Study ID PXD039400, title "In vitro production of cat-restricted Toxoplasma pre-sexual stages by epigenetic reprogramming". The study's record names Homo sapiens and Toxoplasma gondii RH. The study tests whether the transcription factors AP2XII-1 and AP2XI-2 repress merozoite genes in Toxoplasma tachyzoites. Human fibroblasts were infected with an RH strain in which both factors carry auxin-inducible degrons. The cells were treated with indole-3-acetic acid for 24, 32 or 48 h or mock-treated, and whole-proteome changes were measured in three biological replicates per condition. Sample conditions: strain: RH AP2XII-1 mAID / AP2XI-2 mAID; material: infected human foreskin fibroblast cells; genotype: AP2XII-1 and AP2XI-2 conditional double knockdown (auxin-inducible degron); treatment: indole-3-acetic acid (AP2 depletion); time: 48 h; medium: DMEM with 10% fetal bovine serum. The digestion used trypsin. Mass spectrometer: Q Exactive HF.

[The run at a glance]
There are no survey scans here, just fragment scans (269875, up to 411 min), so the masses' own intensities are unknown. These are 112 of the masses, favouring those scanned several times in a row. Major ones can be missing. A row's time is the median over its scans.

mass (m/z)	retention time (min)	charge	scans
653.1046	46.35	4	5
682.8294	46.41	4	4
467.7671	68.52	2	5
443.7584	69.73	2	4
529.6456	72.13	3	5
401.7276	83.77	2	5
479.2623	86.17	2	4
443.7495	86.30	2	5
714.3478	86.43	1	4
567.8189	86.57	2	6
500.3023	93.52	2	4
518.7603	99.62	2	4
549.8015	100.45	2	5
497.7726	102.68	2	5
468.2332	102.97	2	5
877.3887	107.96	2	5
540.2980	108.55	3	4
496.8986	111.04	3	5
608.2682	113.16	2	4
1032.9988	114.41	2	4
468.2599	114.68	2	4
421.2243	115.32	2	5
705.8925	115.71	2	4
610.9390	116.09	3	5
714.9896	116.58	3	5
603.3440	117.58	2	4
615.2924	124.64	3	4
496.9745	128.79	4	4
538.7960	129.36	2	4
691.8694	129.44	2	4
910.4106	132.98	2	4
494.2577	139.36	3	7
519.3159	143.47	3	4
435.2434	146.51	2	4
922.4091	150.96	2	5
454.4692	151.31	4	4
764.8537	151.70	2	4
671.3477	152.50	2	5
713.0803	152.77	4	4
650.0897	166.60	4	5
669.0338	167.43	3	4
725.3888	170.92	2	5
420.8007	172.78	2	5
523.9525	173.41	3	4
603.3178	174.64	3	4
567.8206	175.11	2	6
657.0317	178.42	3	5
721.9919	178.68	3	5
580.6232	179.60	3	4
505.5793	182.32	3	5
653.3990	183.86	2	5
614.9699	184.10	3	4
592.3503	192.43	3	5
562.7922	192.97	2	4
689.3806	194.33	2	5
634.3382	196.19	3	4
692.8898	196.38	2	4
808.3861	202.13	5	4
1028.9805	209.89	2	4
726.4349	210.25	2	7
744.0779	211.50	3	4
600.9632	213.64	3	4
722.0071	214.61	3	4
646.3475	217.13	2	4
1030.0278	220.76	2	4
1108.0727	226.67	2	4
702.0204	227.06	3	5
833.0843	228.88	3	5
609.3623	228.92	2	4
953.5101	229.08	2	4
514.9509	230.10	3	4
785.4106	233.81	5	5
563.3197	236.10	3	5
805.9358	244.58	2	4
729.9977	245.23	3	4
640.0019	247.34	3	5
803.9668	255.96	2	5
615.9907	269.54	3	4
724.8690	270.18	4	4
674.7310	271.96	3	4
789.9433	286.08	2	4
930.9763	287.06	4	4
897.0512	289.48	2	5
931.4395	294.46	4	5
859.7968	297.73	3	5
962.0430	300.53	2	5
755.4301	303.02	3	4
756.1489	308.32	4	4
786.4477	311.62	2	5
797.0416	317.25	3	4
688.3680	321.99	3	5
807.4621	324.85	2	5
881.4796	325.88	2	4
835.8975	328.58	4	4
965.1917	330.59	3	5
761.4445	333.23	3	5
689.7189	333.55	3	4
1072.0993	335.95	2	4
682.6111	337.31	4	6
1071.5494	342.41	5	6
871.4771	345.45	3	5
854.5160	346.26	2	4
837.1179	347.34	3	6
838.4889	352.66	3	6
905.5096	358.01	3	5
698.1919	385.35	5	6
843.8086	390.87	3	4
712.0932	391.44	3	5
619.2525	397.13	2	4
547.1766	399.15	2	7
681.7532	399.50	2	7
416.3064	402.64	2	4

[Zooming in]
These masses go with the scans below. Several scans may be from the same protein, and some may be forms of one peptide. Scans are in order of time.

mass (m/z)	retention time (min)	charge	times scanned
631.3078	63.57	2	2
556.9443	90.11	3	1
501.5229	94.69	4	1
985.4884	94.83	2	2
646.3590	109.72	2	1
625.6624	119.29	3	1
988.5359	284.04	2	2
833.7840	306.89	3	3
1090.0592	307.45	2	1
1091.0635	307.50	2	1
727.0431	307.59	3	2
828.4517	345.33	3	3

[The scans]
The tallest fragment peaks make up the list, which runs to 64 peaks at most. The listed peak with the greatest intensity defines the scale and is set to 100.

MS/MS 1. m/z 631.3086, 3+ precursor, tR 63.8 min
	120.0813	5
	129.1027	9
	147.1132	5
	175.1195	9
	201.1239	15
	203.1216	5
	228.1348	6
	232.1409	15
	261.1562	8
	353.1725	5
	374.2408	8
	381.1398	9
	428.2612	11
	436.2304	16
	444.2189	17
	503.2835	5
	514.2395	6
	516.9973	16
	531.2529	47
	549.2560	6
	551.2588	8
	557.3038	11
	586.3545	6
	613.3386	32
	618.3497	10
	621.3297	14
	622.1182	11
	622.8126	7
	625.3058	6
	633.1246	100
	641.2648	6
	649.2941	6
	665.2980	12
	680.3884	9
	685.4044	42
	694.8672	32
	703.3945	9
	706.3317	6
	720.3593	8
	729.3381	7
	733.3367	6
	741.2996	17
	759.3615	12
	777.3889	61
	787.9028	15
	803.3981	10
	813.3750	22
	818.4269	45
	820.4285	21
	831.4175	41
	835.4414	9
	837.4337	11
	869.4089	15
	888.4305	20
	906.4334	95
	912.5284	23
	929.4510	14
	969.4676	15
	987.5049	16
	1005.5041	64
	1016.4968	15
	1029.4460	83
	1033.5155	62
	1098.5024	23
Explained peaks: 175.1195 -> y1 +R; 232.1409 -> y2 +G; 444.2189 -> y4 +PD; 531.2529 -> y5 +S; 777.3889 -> y7 +FV; 906.4334 -> y8 +E; 1005.5041 -> y9 +V; 803.3981 -> y14 2+; 888.4305 -> y8-H2O; 622.8126 -> y11-H2O 2+; 741.2996 -> b7-H2O; 869.4089 -> b8-H2O; 1098.5024 -> b10-NH3; 549.2560 -> b10-H2O 2+; 625.3058 -> prec-H2O 3+; 120.0813 -> imm. F
Matches: {"QGTEVDEKVEFVSPDGR": 0.99}
Protein: Hydrolase, alpha/beta fold family protein (BN1205_085830, B9Q1S8, Toxoplasma gondii)

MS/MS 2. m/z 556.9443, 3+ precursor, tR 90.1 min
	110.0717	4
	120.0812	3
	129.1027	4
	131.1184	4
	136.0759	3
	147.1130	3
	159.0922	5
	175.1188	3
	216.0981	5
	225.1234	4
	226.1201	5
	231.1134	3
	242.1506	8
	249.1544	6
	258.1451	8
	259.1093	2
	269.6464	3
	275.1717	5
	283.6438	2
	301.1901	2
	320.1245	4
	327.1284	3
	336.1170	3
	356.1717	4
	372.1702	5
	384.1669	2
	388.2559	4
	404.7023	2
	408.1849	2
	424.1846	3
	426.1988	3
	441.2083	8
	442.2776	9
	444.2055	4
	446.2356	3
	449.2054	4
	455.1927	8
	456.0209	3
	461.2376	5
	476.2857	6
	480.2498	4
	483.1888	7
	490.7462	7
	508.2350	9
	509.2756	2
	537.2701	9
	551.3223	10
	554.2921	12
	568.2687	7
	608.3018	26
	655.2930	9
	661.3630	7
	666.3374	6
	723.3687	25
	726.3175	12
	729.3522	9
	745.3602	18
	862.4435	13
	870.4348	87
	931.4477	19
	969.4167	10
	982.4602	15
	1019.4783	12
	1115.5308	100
Explained peaks: 147.1130 -> y1 +K; 461.2376 -> y4 +ANE; 608.3018 -> y5 +F; 745.3602 -> y6 +H; 931.4477 -> y7 +W; 1115.5308 -> y9 +PS; 226.1201 -> b2 +PQ; 441.2083 -> b4 +TN; 554.2921 -> b5 +I; 129.1027 -> y1-H2O; 258.1451 -> y2-H2O; 444.2055 -> y4-NH3; 424.1846 -> b4-NH3; 537.2701 -> b5-NH3; 356.1717 -> int. HFA; 110.0717 -> imm. H; 120.0812 -> imm. F; 159.0922 -> imm. W
Matches: {"PQTNIPSWHFANEK": 0.99}
Protein: Hydrolase, alpha/beta fold family protein (BN1205_085830, B9Q1S8, Toxoplasma gondii)
Looks chimeric with: LQFGDYIQK, 2+, precursor 556.29. Ions: 242.1506 -> b2; 275.1717 -> y2; 388.2559 -> y3; 551.3223 -> y4; 723.3687 -> y6; 870.4348 -> y7

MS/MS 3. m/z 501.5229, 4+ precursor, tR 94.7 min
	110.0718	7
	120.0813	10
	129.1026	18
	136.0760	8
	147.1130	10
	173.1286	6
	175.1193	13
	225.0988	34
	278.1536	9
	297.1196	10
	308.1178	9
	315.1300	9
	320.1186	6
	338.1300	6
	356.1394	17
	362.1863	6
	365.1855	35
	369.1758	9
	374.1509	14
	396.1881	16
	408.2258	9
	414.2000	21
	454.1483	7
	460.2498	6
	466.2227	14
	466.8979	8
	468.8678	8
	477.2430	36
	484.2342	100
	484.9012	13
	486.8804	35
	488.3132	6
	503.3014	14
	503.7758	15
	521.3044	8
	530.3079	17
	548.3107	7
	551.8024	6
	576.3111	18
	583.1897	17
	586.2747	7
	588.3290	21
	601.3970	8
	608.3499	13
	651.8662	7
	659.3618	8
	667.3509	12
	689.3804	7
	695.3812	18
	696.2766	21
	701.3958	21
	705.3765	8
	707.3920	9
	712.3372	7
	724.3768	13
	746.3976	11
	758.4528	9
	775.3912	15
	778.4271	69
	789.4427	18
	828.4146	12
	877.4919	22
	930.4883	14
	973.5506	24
Explained peaks: 147.1130 -> y1 +K; 551.8024 -> y9 2+; 608.3499 -> y10 2+ +L; 651.8662 -> y11 2+ +S; 695.3812 -> y12 2+ +S; 315.1300 -> b3 +QAD; 414.2000 -> b4 +V; 129.1026 -> y1-H2O; 297.1196 -> b3-H2O; 396.1881 -> b4-H2O
Matches: {"QADVLSSSLENDKDILKK": 0.90}
Protein: Hydrolase, alpha/beta fold family protein (BN1205_085830, B9Q1S8, Toxoplasma gondii)

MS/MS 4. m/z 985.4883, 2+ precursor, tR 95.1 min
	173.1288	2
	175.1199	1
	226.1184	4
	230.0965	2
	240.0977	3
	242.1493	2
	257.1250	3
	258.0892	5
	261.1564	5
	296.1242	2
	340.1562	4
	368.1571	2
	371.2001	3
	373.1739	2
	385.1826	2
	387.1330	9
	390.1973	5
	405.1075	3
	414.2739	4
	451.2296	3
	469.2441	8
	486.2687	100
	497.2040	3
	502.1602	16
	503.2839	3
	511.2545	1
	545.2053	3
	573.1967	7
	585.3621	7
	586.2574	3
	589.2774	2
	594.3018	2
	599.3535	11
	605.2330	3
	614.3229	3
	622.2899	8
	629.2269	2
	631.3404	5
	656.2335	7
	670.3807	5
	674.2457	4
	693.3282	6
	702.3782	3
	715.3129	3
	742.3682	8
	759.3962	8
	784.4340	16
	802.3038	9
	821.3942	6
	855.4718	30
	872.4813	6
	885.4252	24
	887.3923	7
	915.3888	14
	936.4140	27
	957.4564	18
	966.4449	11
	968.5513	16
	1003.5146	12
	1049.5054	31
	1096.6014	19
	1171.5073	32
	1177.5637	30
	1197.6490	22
Explained peaks: 261.1564 -> y2 +NK; 486.2687 -> y4 +PQ; 599.3535 -> y5 +L; 670.3807 -> y6 +A; 784.4340 -> y7 +N; 855.4718 -> y8 +A; 968.5513 -> y9 +L; 1096.6014 -> y10 +Q; 1197.6490 -> y11 +T; 885.4252 -> y16 2+; 469.2441 -> y4-NH3; 173.1288 -> a2; 226.1184 -> int. PQ; 230.0965 -> int. PC[+57.0215]-CO; 242.1493 -> int. QL; 257.1250 -> int. ANA; 258.0892 -> int. PC[+57.0215]; 387.1330 -> int. PC[+57.0215]E; 405.1075 -> int. C[+57.0215]ED; 502.1602 -> int. PC[+57.0215]ED; 573.1967 -> int. PC[+57.0215]EDA; 674.2457 -> int. PC[+57.0215]EDAT
Matches: {"TVPC[+57.0215]EDATQLANALPQNK": 0.99}
Protein: Hydrolase, alpha/beta fold family protein (BN1205_085830, B9Q1S8, Toxoplasma gondii)
Looks chimeric with: GQEGLHAQDIQQQQQEEMIQQLNEK, 3+, precursor 984.14. Ions: 390.1973 -> y3; 503.2839 -> y4; 631.3404 -> y5; 693.3282 -> b7; 759.3962 -> y6; 821.3942 -> b8; 872.4813 -> y7; 936.4140 -> b9; 1049.5054 -> b10; 1177.5637 -> b11

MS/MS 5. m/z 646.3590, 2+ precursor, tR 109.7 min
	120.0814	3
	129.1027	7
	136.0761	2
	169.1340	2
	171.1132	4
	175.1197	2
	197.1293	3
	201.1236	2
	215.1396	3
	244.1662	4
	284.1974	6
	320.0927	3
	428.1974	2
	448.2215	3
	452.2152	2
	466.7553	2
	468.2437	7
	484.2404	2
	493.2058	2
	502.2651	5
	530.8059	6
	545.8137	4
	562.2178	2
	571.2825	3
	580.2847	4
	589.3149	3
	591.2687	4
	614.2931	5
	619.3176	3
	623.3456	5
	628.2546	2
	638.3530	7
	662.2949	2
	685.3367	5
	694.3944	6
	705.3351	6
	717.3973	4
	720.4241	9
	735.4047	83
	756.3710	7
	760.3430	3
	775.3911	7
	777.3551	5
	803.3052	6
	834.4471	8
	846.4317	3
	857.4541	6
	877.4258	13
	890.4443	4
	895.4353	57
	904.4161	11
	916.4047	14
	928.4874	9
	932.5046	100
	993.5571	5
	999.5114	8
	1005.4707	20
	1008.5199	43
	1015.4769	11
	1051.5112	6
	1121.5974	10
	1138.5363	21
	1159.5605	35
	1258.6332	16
Explained peaks: 468.2437 -> y4; 638.3530 -> y6 +GL; 735.4047 -> y7 +P; 895.4353 -> y8 +C[+57.0215]; 448.2215 -> y8 2+; 1008.5199 -> y9 +L; 1121.5974 -> y10 +I; 171.1132 -> b2 +VA; 284.1974 -> b3 +I; 129.1027 -> y1-H2O; 717.3973 -> y7-H2O; 877.4258 -> y8-H2O; 428.1974 -> int. LC[+57.0215]PG; 502.2651 -> int. PGLYA; 136.0761 -> imm. Y
Matches: {"VAILC[+57.0215]PGLYASK": 0.99}
Protein: Hydrolase, alpha/beta fold family protein (BN1205_085830, B9Q1S8, Toxoplasma gondii)

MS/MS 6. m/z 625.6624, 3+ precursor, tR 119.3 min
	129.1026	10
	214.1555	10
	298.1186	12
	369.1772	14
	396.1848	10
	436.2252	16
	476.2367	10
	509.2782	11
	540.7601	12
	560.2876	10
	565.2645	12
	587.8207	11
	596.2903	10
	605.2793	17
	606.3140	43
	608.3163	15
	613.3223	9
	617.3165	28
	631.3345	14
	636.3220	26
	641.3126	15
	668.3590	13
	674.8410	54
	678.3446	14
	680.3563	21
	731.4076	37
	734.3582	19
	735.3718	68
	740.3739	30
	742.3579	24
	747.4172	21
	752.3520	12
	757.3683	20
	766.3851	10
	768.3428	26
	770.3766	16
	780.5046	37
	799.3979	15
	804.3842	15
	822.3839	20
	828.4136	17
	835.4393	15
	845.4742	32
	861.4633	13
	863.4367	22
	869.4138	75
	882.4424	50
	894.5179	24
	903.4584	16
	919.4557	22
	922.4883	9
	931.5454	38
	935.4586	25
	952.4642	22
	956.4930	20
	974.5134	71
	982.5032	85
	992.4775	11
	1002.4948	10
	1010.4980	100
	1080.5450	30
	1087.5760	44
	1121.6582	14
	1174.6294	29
Explained peaks: 845.4742 -> y7; 974.5134 -> y8 +E; 1174.6294 -> y10 +SL; 587.8207 -> y10 2+; 631.3345 -> y11 2+ +S; 674.8410 -> y12 2+ +S; 129.1026 -> y1-H2O; 956.4930 -> y8-H2O; 396.1848 -> b4-H2O; 509.2782 -> b5-H2O; 770.3766 -> b8-H2O; 799.3979 -> b15-H2O 2+
Matches: {"QADVLSSSLENDKDILK": 0.90}
Protein: Hydrolase, alpha/beta fold family protein (BN1205_085830, B9Q1S8, Toxoplasma gondii)

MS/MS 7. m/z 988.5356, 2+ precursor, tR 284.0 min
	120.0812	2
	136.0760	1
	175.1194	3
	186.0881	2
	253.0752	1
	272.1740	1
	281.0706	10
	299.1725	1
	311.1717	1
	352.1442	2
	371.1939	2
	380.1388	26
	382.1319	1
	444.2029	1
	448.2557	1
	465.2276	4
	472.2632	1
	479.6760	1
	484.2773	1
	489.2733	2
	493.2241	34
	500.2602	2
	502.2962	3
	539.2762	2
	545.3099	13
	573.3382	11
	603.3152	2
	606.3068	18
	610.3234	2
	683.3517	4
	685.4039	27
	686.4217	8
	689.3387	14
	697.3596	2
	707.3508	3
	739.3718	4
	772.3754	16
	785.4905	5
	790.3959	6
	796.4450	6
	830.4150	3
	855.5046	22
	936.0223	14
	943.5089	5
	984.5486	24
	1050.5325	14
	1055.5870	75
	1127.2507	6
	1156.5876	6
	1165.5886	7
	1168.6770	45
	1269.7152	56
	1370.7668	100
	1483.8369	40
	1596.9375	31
Explained peaks: 175.1194 -> y1 +R; 489.2733 -> y4 +NSI; 685.4039 -> y6 +PV; 855.5046 -> y8 +GL; 984.5486 -> y9 +E; 1055.5870 -> y10 +A; 1168.6770 -> y11 +I; 1269.7152 -> y12 +T; 1370.7668 -> y13 +T; 1483.8369 -> y14 +L; 1596.9375 -> y15 +L; 281.0706 -> b2 +C[+39.9949]H; 380.1388 -> b3 +V; 493.2241 -> b4 +L; 606.3068 -> b5 +L; 707.3508 -> b6 +T; 689.3387 -> b6-H2O; 790.3959 -> b7-H2O; 253.0752 -> a2; 352.1442 -> a3; 465.2276 -> a4; 311.1717 -> int. PVN; 371.1939 -> int. IAEG
Matches: {"C[+39.9949]HVLLTTIAEGLPVNSIR": 0.75}
Protein: Hydrolase, alpha/beta fold family protein (BN1205_085830, B9Q1S8, Toxoplasma gondii), if the peptide is right

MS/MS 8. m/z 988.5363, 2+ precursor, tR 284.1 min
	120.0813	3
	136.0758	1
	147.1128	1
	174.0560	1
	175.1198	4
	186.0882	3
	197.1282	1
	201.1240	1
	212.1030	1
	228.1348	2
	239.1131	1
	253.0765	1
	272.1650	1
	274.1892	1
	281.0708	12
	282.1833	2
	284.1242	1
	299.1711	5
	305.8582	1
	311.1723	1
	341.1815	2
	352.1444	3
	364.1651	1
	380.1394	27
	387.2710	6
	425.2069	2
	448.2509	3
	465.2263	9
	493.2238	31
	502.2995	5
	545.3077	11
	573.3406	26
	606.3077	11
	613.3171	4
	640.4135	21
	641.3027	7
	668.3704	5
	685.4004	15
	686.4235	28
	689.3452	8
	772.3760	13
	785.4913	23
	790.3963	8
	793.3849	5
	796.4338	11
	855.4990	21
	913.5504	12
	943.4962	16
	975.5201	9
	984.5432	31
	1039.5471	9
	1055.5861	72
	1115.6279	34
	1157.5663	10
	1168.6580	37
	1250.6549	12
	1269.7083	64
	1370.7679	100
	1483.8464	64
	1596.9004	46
Explained peaks: 175.1198 -> y1 +R; 685.4004 -> y6; 855.4990 -> y8 +GL; 984.5432 -> y9 +E; 1055.5861 -> y10 +A; 1168.6580 -> y11 +I; 1269.7083 -> y12 +T; 1370.7679 -> y13 +T; 1483.8464 -> y14 +L; 281.0708 -> b2 +C[+39.9949]H; 380.1394 -> b3 +V; 493.2238 -> b4 +L; 606.3077 -> b5 +L; 668.3704 -> y6-NH3; 689.3452 -> b6-H2O; 790.3963 -> b7-H2O; 253.0765 -> a2; 352.1444 -> a3; 465.2263 -> a4; 197.1282 -> int. PV; 201.1240 -> int. SI; 311.1723 -> int. PVN
Matches: {"C[+39.9949]HVLLTTIAEGLPVNSIR": 0.75}
Protein: Hydrolase, alpha/beta fold family protein (BN1205_085830, B9Q1S8, Toxoplasma gondii), if the peptide is right

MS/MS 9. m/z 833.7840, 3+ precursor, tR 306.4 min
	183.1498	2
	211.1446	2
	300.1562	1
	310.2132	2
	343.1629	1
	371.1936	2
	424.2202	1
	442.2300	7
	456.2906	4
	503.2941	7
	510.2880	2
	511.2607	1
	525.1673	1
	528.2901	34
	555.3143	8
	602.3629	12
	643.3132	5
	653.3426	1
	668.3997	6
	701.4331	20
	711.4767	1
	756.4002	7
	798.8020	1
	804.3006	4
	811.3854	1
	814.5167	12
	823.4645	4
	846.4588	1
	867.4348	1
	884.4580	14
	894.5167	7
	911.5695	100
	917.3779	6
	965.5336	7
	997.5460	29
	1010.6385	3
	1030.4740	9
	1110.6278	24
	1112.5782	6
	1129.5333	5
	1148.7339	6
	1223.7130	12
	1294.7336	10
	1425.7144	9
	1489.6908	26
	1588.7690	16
Explained peaks: 503.2941 -> y5; 602.3629 -> y6 +V; 701.4331 -> y7 +V; 814.5167 -> y8 +L; 911.5695 -> y9 +P; 456.2906 -> y9 2+; 1010.6385 -> y10 +V; 823.4645 -> b8; 1112.5782 -> b11 +AAM[+15.9949]; 1489.6908 -> b14 +FDD; 1588.7690 -> b15 +V; 343.1629 -> b4-H2O; 442.2300 -> b5-H2O; 555.3143 -> b6-H2O; 668.3997 -> b7-H2O; 183.1498 -> int. PL-CO; 211.1446 -> int. PL; 310.2132 -> int. VPL; 525.1673 -> int. M[+15.9949]FDD
Matches: {"SATTVLLHAAM[+15.9949]FDDVPLVVSLAGR": 0.90}
Protein: Hydrolase, alpha/beta fold family protein (BN1205_085830, B9Q1S8, Toxoplasma gondii)
Looks chimeric with: DALAALLLQLDPQQR, 2+, precursor 832.97. Ions: 300.1562 -> b3; 371.1936 -> b4; 528.2901 -> y4; 643.3132 -> y5; 756.4002 -> y6; 884.4580 -> y7; 997.5460 -> y8; 1110.6278 -> y9; 1223.7130 -> y10

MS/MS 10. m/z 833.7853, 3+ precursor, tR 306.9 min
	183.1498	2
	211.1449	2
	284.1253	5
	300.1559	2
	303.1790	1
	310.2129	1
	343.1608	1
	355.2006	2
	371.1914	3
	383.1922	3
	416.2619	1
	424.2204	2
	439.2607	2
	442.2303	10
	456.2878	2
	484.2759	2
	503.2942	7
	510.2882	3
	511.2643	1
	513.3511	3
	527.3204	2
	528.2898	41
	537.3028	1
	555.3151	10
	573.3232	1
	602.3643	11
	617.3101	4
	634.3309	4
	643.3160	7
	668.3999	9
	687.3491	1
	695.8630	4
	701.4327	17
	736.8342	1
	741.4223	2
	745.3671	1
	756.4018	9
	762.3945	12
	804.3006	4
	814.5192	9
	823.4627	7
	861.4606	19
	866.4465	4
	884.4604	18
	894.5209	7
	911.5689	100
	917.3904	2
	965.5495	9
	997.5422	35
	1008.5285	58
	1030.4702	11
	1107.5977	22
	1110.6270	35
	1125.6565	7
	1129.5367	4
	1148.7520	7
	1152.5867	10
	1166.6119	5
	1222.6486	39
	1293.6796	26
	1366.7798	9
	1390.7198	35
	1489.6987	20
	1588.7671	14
Same precursor as scan 9. The peaks in common include that scan's b14, b15, y5, y6, y7, y8, y9 and y9 2+.
Explained peaks: 303.1790 -> y3 +AGR; 416.2619 -> y4 +L; 503.2942 -> y5 +S; 602.3643 -> y6 +V; 701.4327 -> y7 +V; 814.5192 -> y8 +L; 911.5689 -> y9 +P; 456.2878 -> y9 2+; 1125.6565 -> y11 +DV; 573.3232 -> b6; 823.4627 -> b8 +LH; 894.5209 -> b9 +A; 965.5495 -> b10 +A; 1489.6987 -> b14; 745.3671 -> b14 2+; 1588.7671 -> b15 +V; 343.1608 -> b4-H2O; 442.2303 -> b5-H2O; 555.3151 -> b6-H2O; 668.3999 -> b7-H2O; 310.2129 -> int. VPL
Matches: {"SATTVLLHAAM[+15.9949]FDDVPLVVSLAGR": 0.99}
Protein: Hydrolase, alpha/beta fold family protein (BN1205_085830, B9Q1S8, Toxoplasma gondii)
Looks chimeric with: DALAALLLQLDPQQR, 2+, precursor 832.97. Ions: 300.1559 -> b3; 371.1914 -> b4; 528.2898 -> y4; 643.3160 -> y5; 756.4018 -> y6; 884.4604 -> y7; 997.5422 -> y8; 1110.6270 -> y9

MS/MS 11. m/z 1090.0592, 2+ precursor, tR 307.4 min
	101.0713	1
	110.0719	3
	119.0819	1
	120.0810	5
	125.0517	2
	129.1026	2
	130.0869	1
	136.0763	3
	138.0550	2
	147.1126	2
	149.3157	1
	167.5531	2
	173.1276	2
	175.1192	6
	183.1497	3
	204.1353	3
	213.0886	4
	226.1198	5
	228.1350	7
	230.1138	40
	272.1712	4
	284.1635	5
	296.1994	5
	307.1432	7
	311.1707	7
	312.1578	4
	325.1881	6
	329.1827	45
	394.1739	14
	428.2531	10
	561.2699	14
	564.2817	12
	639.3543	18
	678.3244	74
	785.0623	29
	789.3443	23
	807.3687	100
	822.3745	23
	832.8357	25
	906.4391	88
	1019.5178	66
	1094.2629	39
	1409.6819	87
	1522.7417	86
Explained peaks: 147.1126 -> y1 +K; 307.1432 -> y2 +C[+57.0215]; 394.1739 -> y3 +S; 564.2817 -> y5 +GL; 678.3244 -> y6 +N; 807.3687 -> y7 +E; 906.4391 -> y8 +V; 1019.5178 -> y9 +I; 1409.6819 -> y12 +ENF; 1522.7417 -> y13 +I; 230.1138 -> b2 +TQ; 329.1827 -> b3 +V; 428.2531 -> b4 +V; 129.1026 -> y1-H2O; 130.0869 -> y1-NH3; 213.0886 -> b2-NH3; 311.1707 -> b3-H2O; 312.1578 -> b3-NH3; 639.3543 -> b6-H2O; 228.1350 -> int. QV; 101.0713 -> imm. Q; 120.0810 -> imm. F
Matches: {"TQVVQTIENFIVENGLSC[+57.0215]K": 0.99}
Protein: Hydrolase, alpha/beta fold family protein (BN1205_085830, B9Q1S8, Toxoplasma gondii)

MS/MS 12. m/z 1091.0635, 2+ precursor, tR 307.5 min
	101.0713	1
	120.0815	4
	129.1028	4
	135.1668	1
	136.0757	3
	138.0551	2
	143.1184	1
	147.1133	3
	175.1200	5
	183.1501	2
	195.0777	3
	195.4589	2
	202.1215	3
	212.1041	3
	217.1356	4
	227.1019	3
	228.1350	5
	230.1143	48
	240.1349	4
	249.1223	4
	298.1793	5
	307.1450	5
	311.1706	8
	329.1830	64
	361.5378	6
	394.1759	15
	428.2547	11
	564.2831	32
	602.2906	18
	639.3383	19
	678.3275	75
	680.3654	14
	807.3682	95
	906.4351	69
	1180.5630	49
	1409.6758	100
Explained peaks: 147.1133 -> y1 +K; 307.1450 -> y2 +C[+57.0215]; 394.1759 -> y3 +S; 564.2831 -> y5 +GL; 678.3275 -> y6 +N; 807.3682 -> y7 +E; 906.4351 -> y8 +V; 1409.6758 -> y12; 230.1143 -> b2 +TQ; 329.1830 -> b3 +V; 428.2547 -> b4 +V; 129.1028 -> y1-H2O; 212.1041 -> b2-H2O; 311.1706 -> b3-H2O; 202.1215 -> a2; 228.1350 -> int. QV; 101.0713 -> imm. Q; 120.0815 -> imm. F
Matches: {"TQVVQTIENFIVENGLSC[+57.0215]K picked at isotope +2": 0.99}
Protein: Hydrolase, alpha/beta fold family protein (BN1205_085830, B9Q1S8, Toxoplasma gondii)

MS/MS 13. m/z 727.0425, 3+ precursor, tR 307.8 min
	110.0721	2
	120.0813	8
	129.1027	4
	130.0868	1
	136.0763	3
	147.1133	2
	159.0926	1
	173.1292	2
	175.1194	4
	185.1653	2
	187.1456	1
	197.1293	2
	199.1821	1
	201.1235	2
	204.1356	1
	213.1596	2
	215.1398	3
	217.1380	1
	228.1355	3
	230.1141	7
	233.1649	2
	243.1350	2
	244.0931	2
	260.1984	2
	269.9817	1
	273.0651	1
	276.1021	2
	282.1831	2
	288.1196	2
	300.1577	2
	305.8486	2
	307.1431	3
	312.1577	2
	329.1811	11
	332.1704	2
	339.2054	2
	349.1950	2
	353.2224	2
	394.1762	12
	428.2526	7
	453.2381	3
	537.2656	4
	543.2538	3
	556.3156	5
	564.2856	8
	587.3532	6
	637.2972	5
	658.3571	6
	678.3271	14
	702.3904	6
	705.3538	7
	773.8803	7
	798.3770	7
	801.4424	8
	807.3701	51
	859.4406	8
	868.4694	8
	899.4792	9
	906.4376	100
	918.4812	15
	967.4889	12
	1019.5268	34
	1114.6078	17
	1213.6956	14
Same neutral mass as scan 11, at another charge and at about the same time. The peaks in common include scan 11's y1, y2, y3, y5, y6, y7, y8 and y9.
Explained peaks: 147.1133 -> y1 +K; 307.1431 -> y2 +C[+57.0215]; 394.1762 -> y3 +S; 564.2856 -> y5 +GL; 678.3271 -> y6 +N; 807.3701 -> y7 +E; 906.4376 -> y8 +V; 1019.5268 -> y9 +I; 705.3538 -> y12 2+ +ENF; 230.1141 -> b2 +TQ; 329.1811 -> b3 +V; 428.2526 -> b4 +V; 556.3156 -> b5 +Q; 899.4792 -> b8 +TIE; 129.1027 -> y1-H2O; 130.0868 -> y1-NH3; 312.1577 -> b3-NH3; 173.1292 -> int. LS-CO; 185.1653 -> int. IV-CO; 187.1456 -> int. TI-CO; 197.1293 -> int. TI-H2O; 201.1235 -> int. LS; 213.1596 -> int. IV; 215.1398 -> int. TI; 228.1355 -> int. QV; 243.1350 -> int. IE; 244.0931 -> int. EN; 120.0813 -> imm. F
Matches: {"TQVVQTIENFIVENGLSC[+57.0215]K": 0.99}
Protein: Hydrolase, alpha/beta fold family protein (BN1205_085830, B9Q1S8, Toxoplasma gondii)

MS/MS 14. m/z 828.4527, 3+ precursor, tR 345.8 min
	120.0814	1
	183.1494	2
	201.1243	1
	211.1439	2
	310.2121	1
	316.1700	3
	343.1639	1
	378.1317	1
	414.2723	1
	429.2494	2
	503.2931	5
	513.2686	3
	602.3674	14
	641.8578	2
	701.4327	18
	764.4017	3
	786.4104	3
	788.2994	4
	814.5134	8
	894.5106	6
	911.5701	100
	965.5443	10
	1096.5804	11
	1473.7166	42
Against scan 9, this peptide measures about 15.99 Da lighter. The peaks in common include scan 9's y5, y6, y7, y8 and y9. Moved by the same mass: scan 9's b11 to 1096.5804, b14 to 1473.7166.
Explained peaks: 503.2931 -> y5; 602.3674 -> y6 +V; 701.4327 -> y7 +V; 814.5134 -> y8 +L; 911.5701 -> y9 +P; 894.5106 -> b9; 965.5443 -> b10 +A; 1096.5804 -> b11 +M; 1473.7166 -> b14 +FDD; 786.4104 -> y15-H2O 2+; 343.1639 -> b4-H2O; 183.1494 -> int. PL-CO; 201.1243 -> int. TV; 211.1439 -> int. PL; 310.2121 -> int. VPL; 378.1317 -> int. FDD; 120.0814 -> imm. F
Matches: {"SATTVLLHAAMFDDVPLVVSLAGR": 0.90}
Protein: Hydrolase, alpha/beta fold family protein (BN1205_085830, B9Q1S8, Toxoplasma gondii)

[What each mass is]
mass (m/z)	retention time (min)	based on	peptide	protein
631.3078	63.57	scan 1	QGTEVDEKVEFVSPDGR	Hydrolase, alpha/beta fold family protein (B9Q1S8)
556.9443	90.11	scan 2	PQTNIPSWHFANEK	Hydrolase, alpha/beta fold family protein (B9Q1S8)
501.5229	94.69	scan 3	QADVLSSSLENDKDILKK	Hydrolase, alpha/beta fold family protein (B9Q1S8)
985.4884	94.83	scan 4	TVPC[+57.0215]EDATQLANALPQNK	Hydrolase, alpha/beta fold family protein (B9Q1S8)
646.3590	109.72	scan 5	VAILC[+57.0215]PGLYASK	Hydrolase, alpha/beta fold family protein (B9Q1S8)
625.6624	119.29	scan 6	QADVLSSSLENDKDILK	Hydrolase, alpha/beta fold family protein (B9Q1S8)
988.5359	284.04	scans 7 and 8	C[+39.9949]HVLLTTIAEGLPVNSIR (uncertain)	Hydrolase, alpha/beta fold family protein (B9Q1S8), if the peptide is right
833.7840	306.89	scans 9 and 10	SATTVLLHAAM[+15.9949]FDDVPLVVSLAGR	Hydrolase, alpha/beta fold family protein (B9Q1S8)
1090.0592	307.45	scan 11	TQVVQTIENFIVENGLSC[+57.0215]K	Hydrolase, alpha/beta fold family protein (B9Q1S8)
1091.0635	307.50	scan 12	TQVVQTIENFIVENGLSC[+57.0215]K picked at isotope +2	Hydrolase, alpha/beta fold family protein (B9Q1S8)
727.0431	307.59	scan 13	TQVVQTIENFIVENGLSC[+57.0215]K	Hydrolase, alpha/beta fold family protein (B9Q1S8)
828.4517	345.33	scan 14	SATTVLLHAAMFDDVPLVVSLAGR	Hydrolase, alpha/beta fold family protein (B9Q1S8)

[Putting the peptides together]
- Scans 1, 2, 3, 4, 5, 6, 9, 10, 11, 12, 13 and 14: 8 peptides of Hydrolase, alpha/beta fold family protein (BN1205_085830, B9Q1S8, Toxoplasma gondii). These scans cover residues 2-15, 42-53, 122-145, 176-210, 250-267 and 288-306 of its 308 residues. Scans 7 and 8 may belong here too.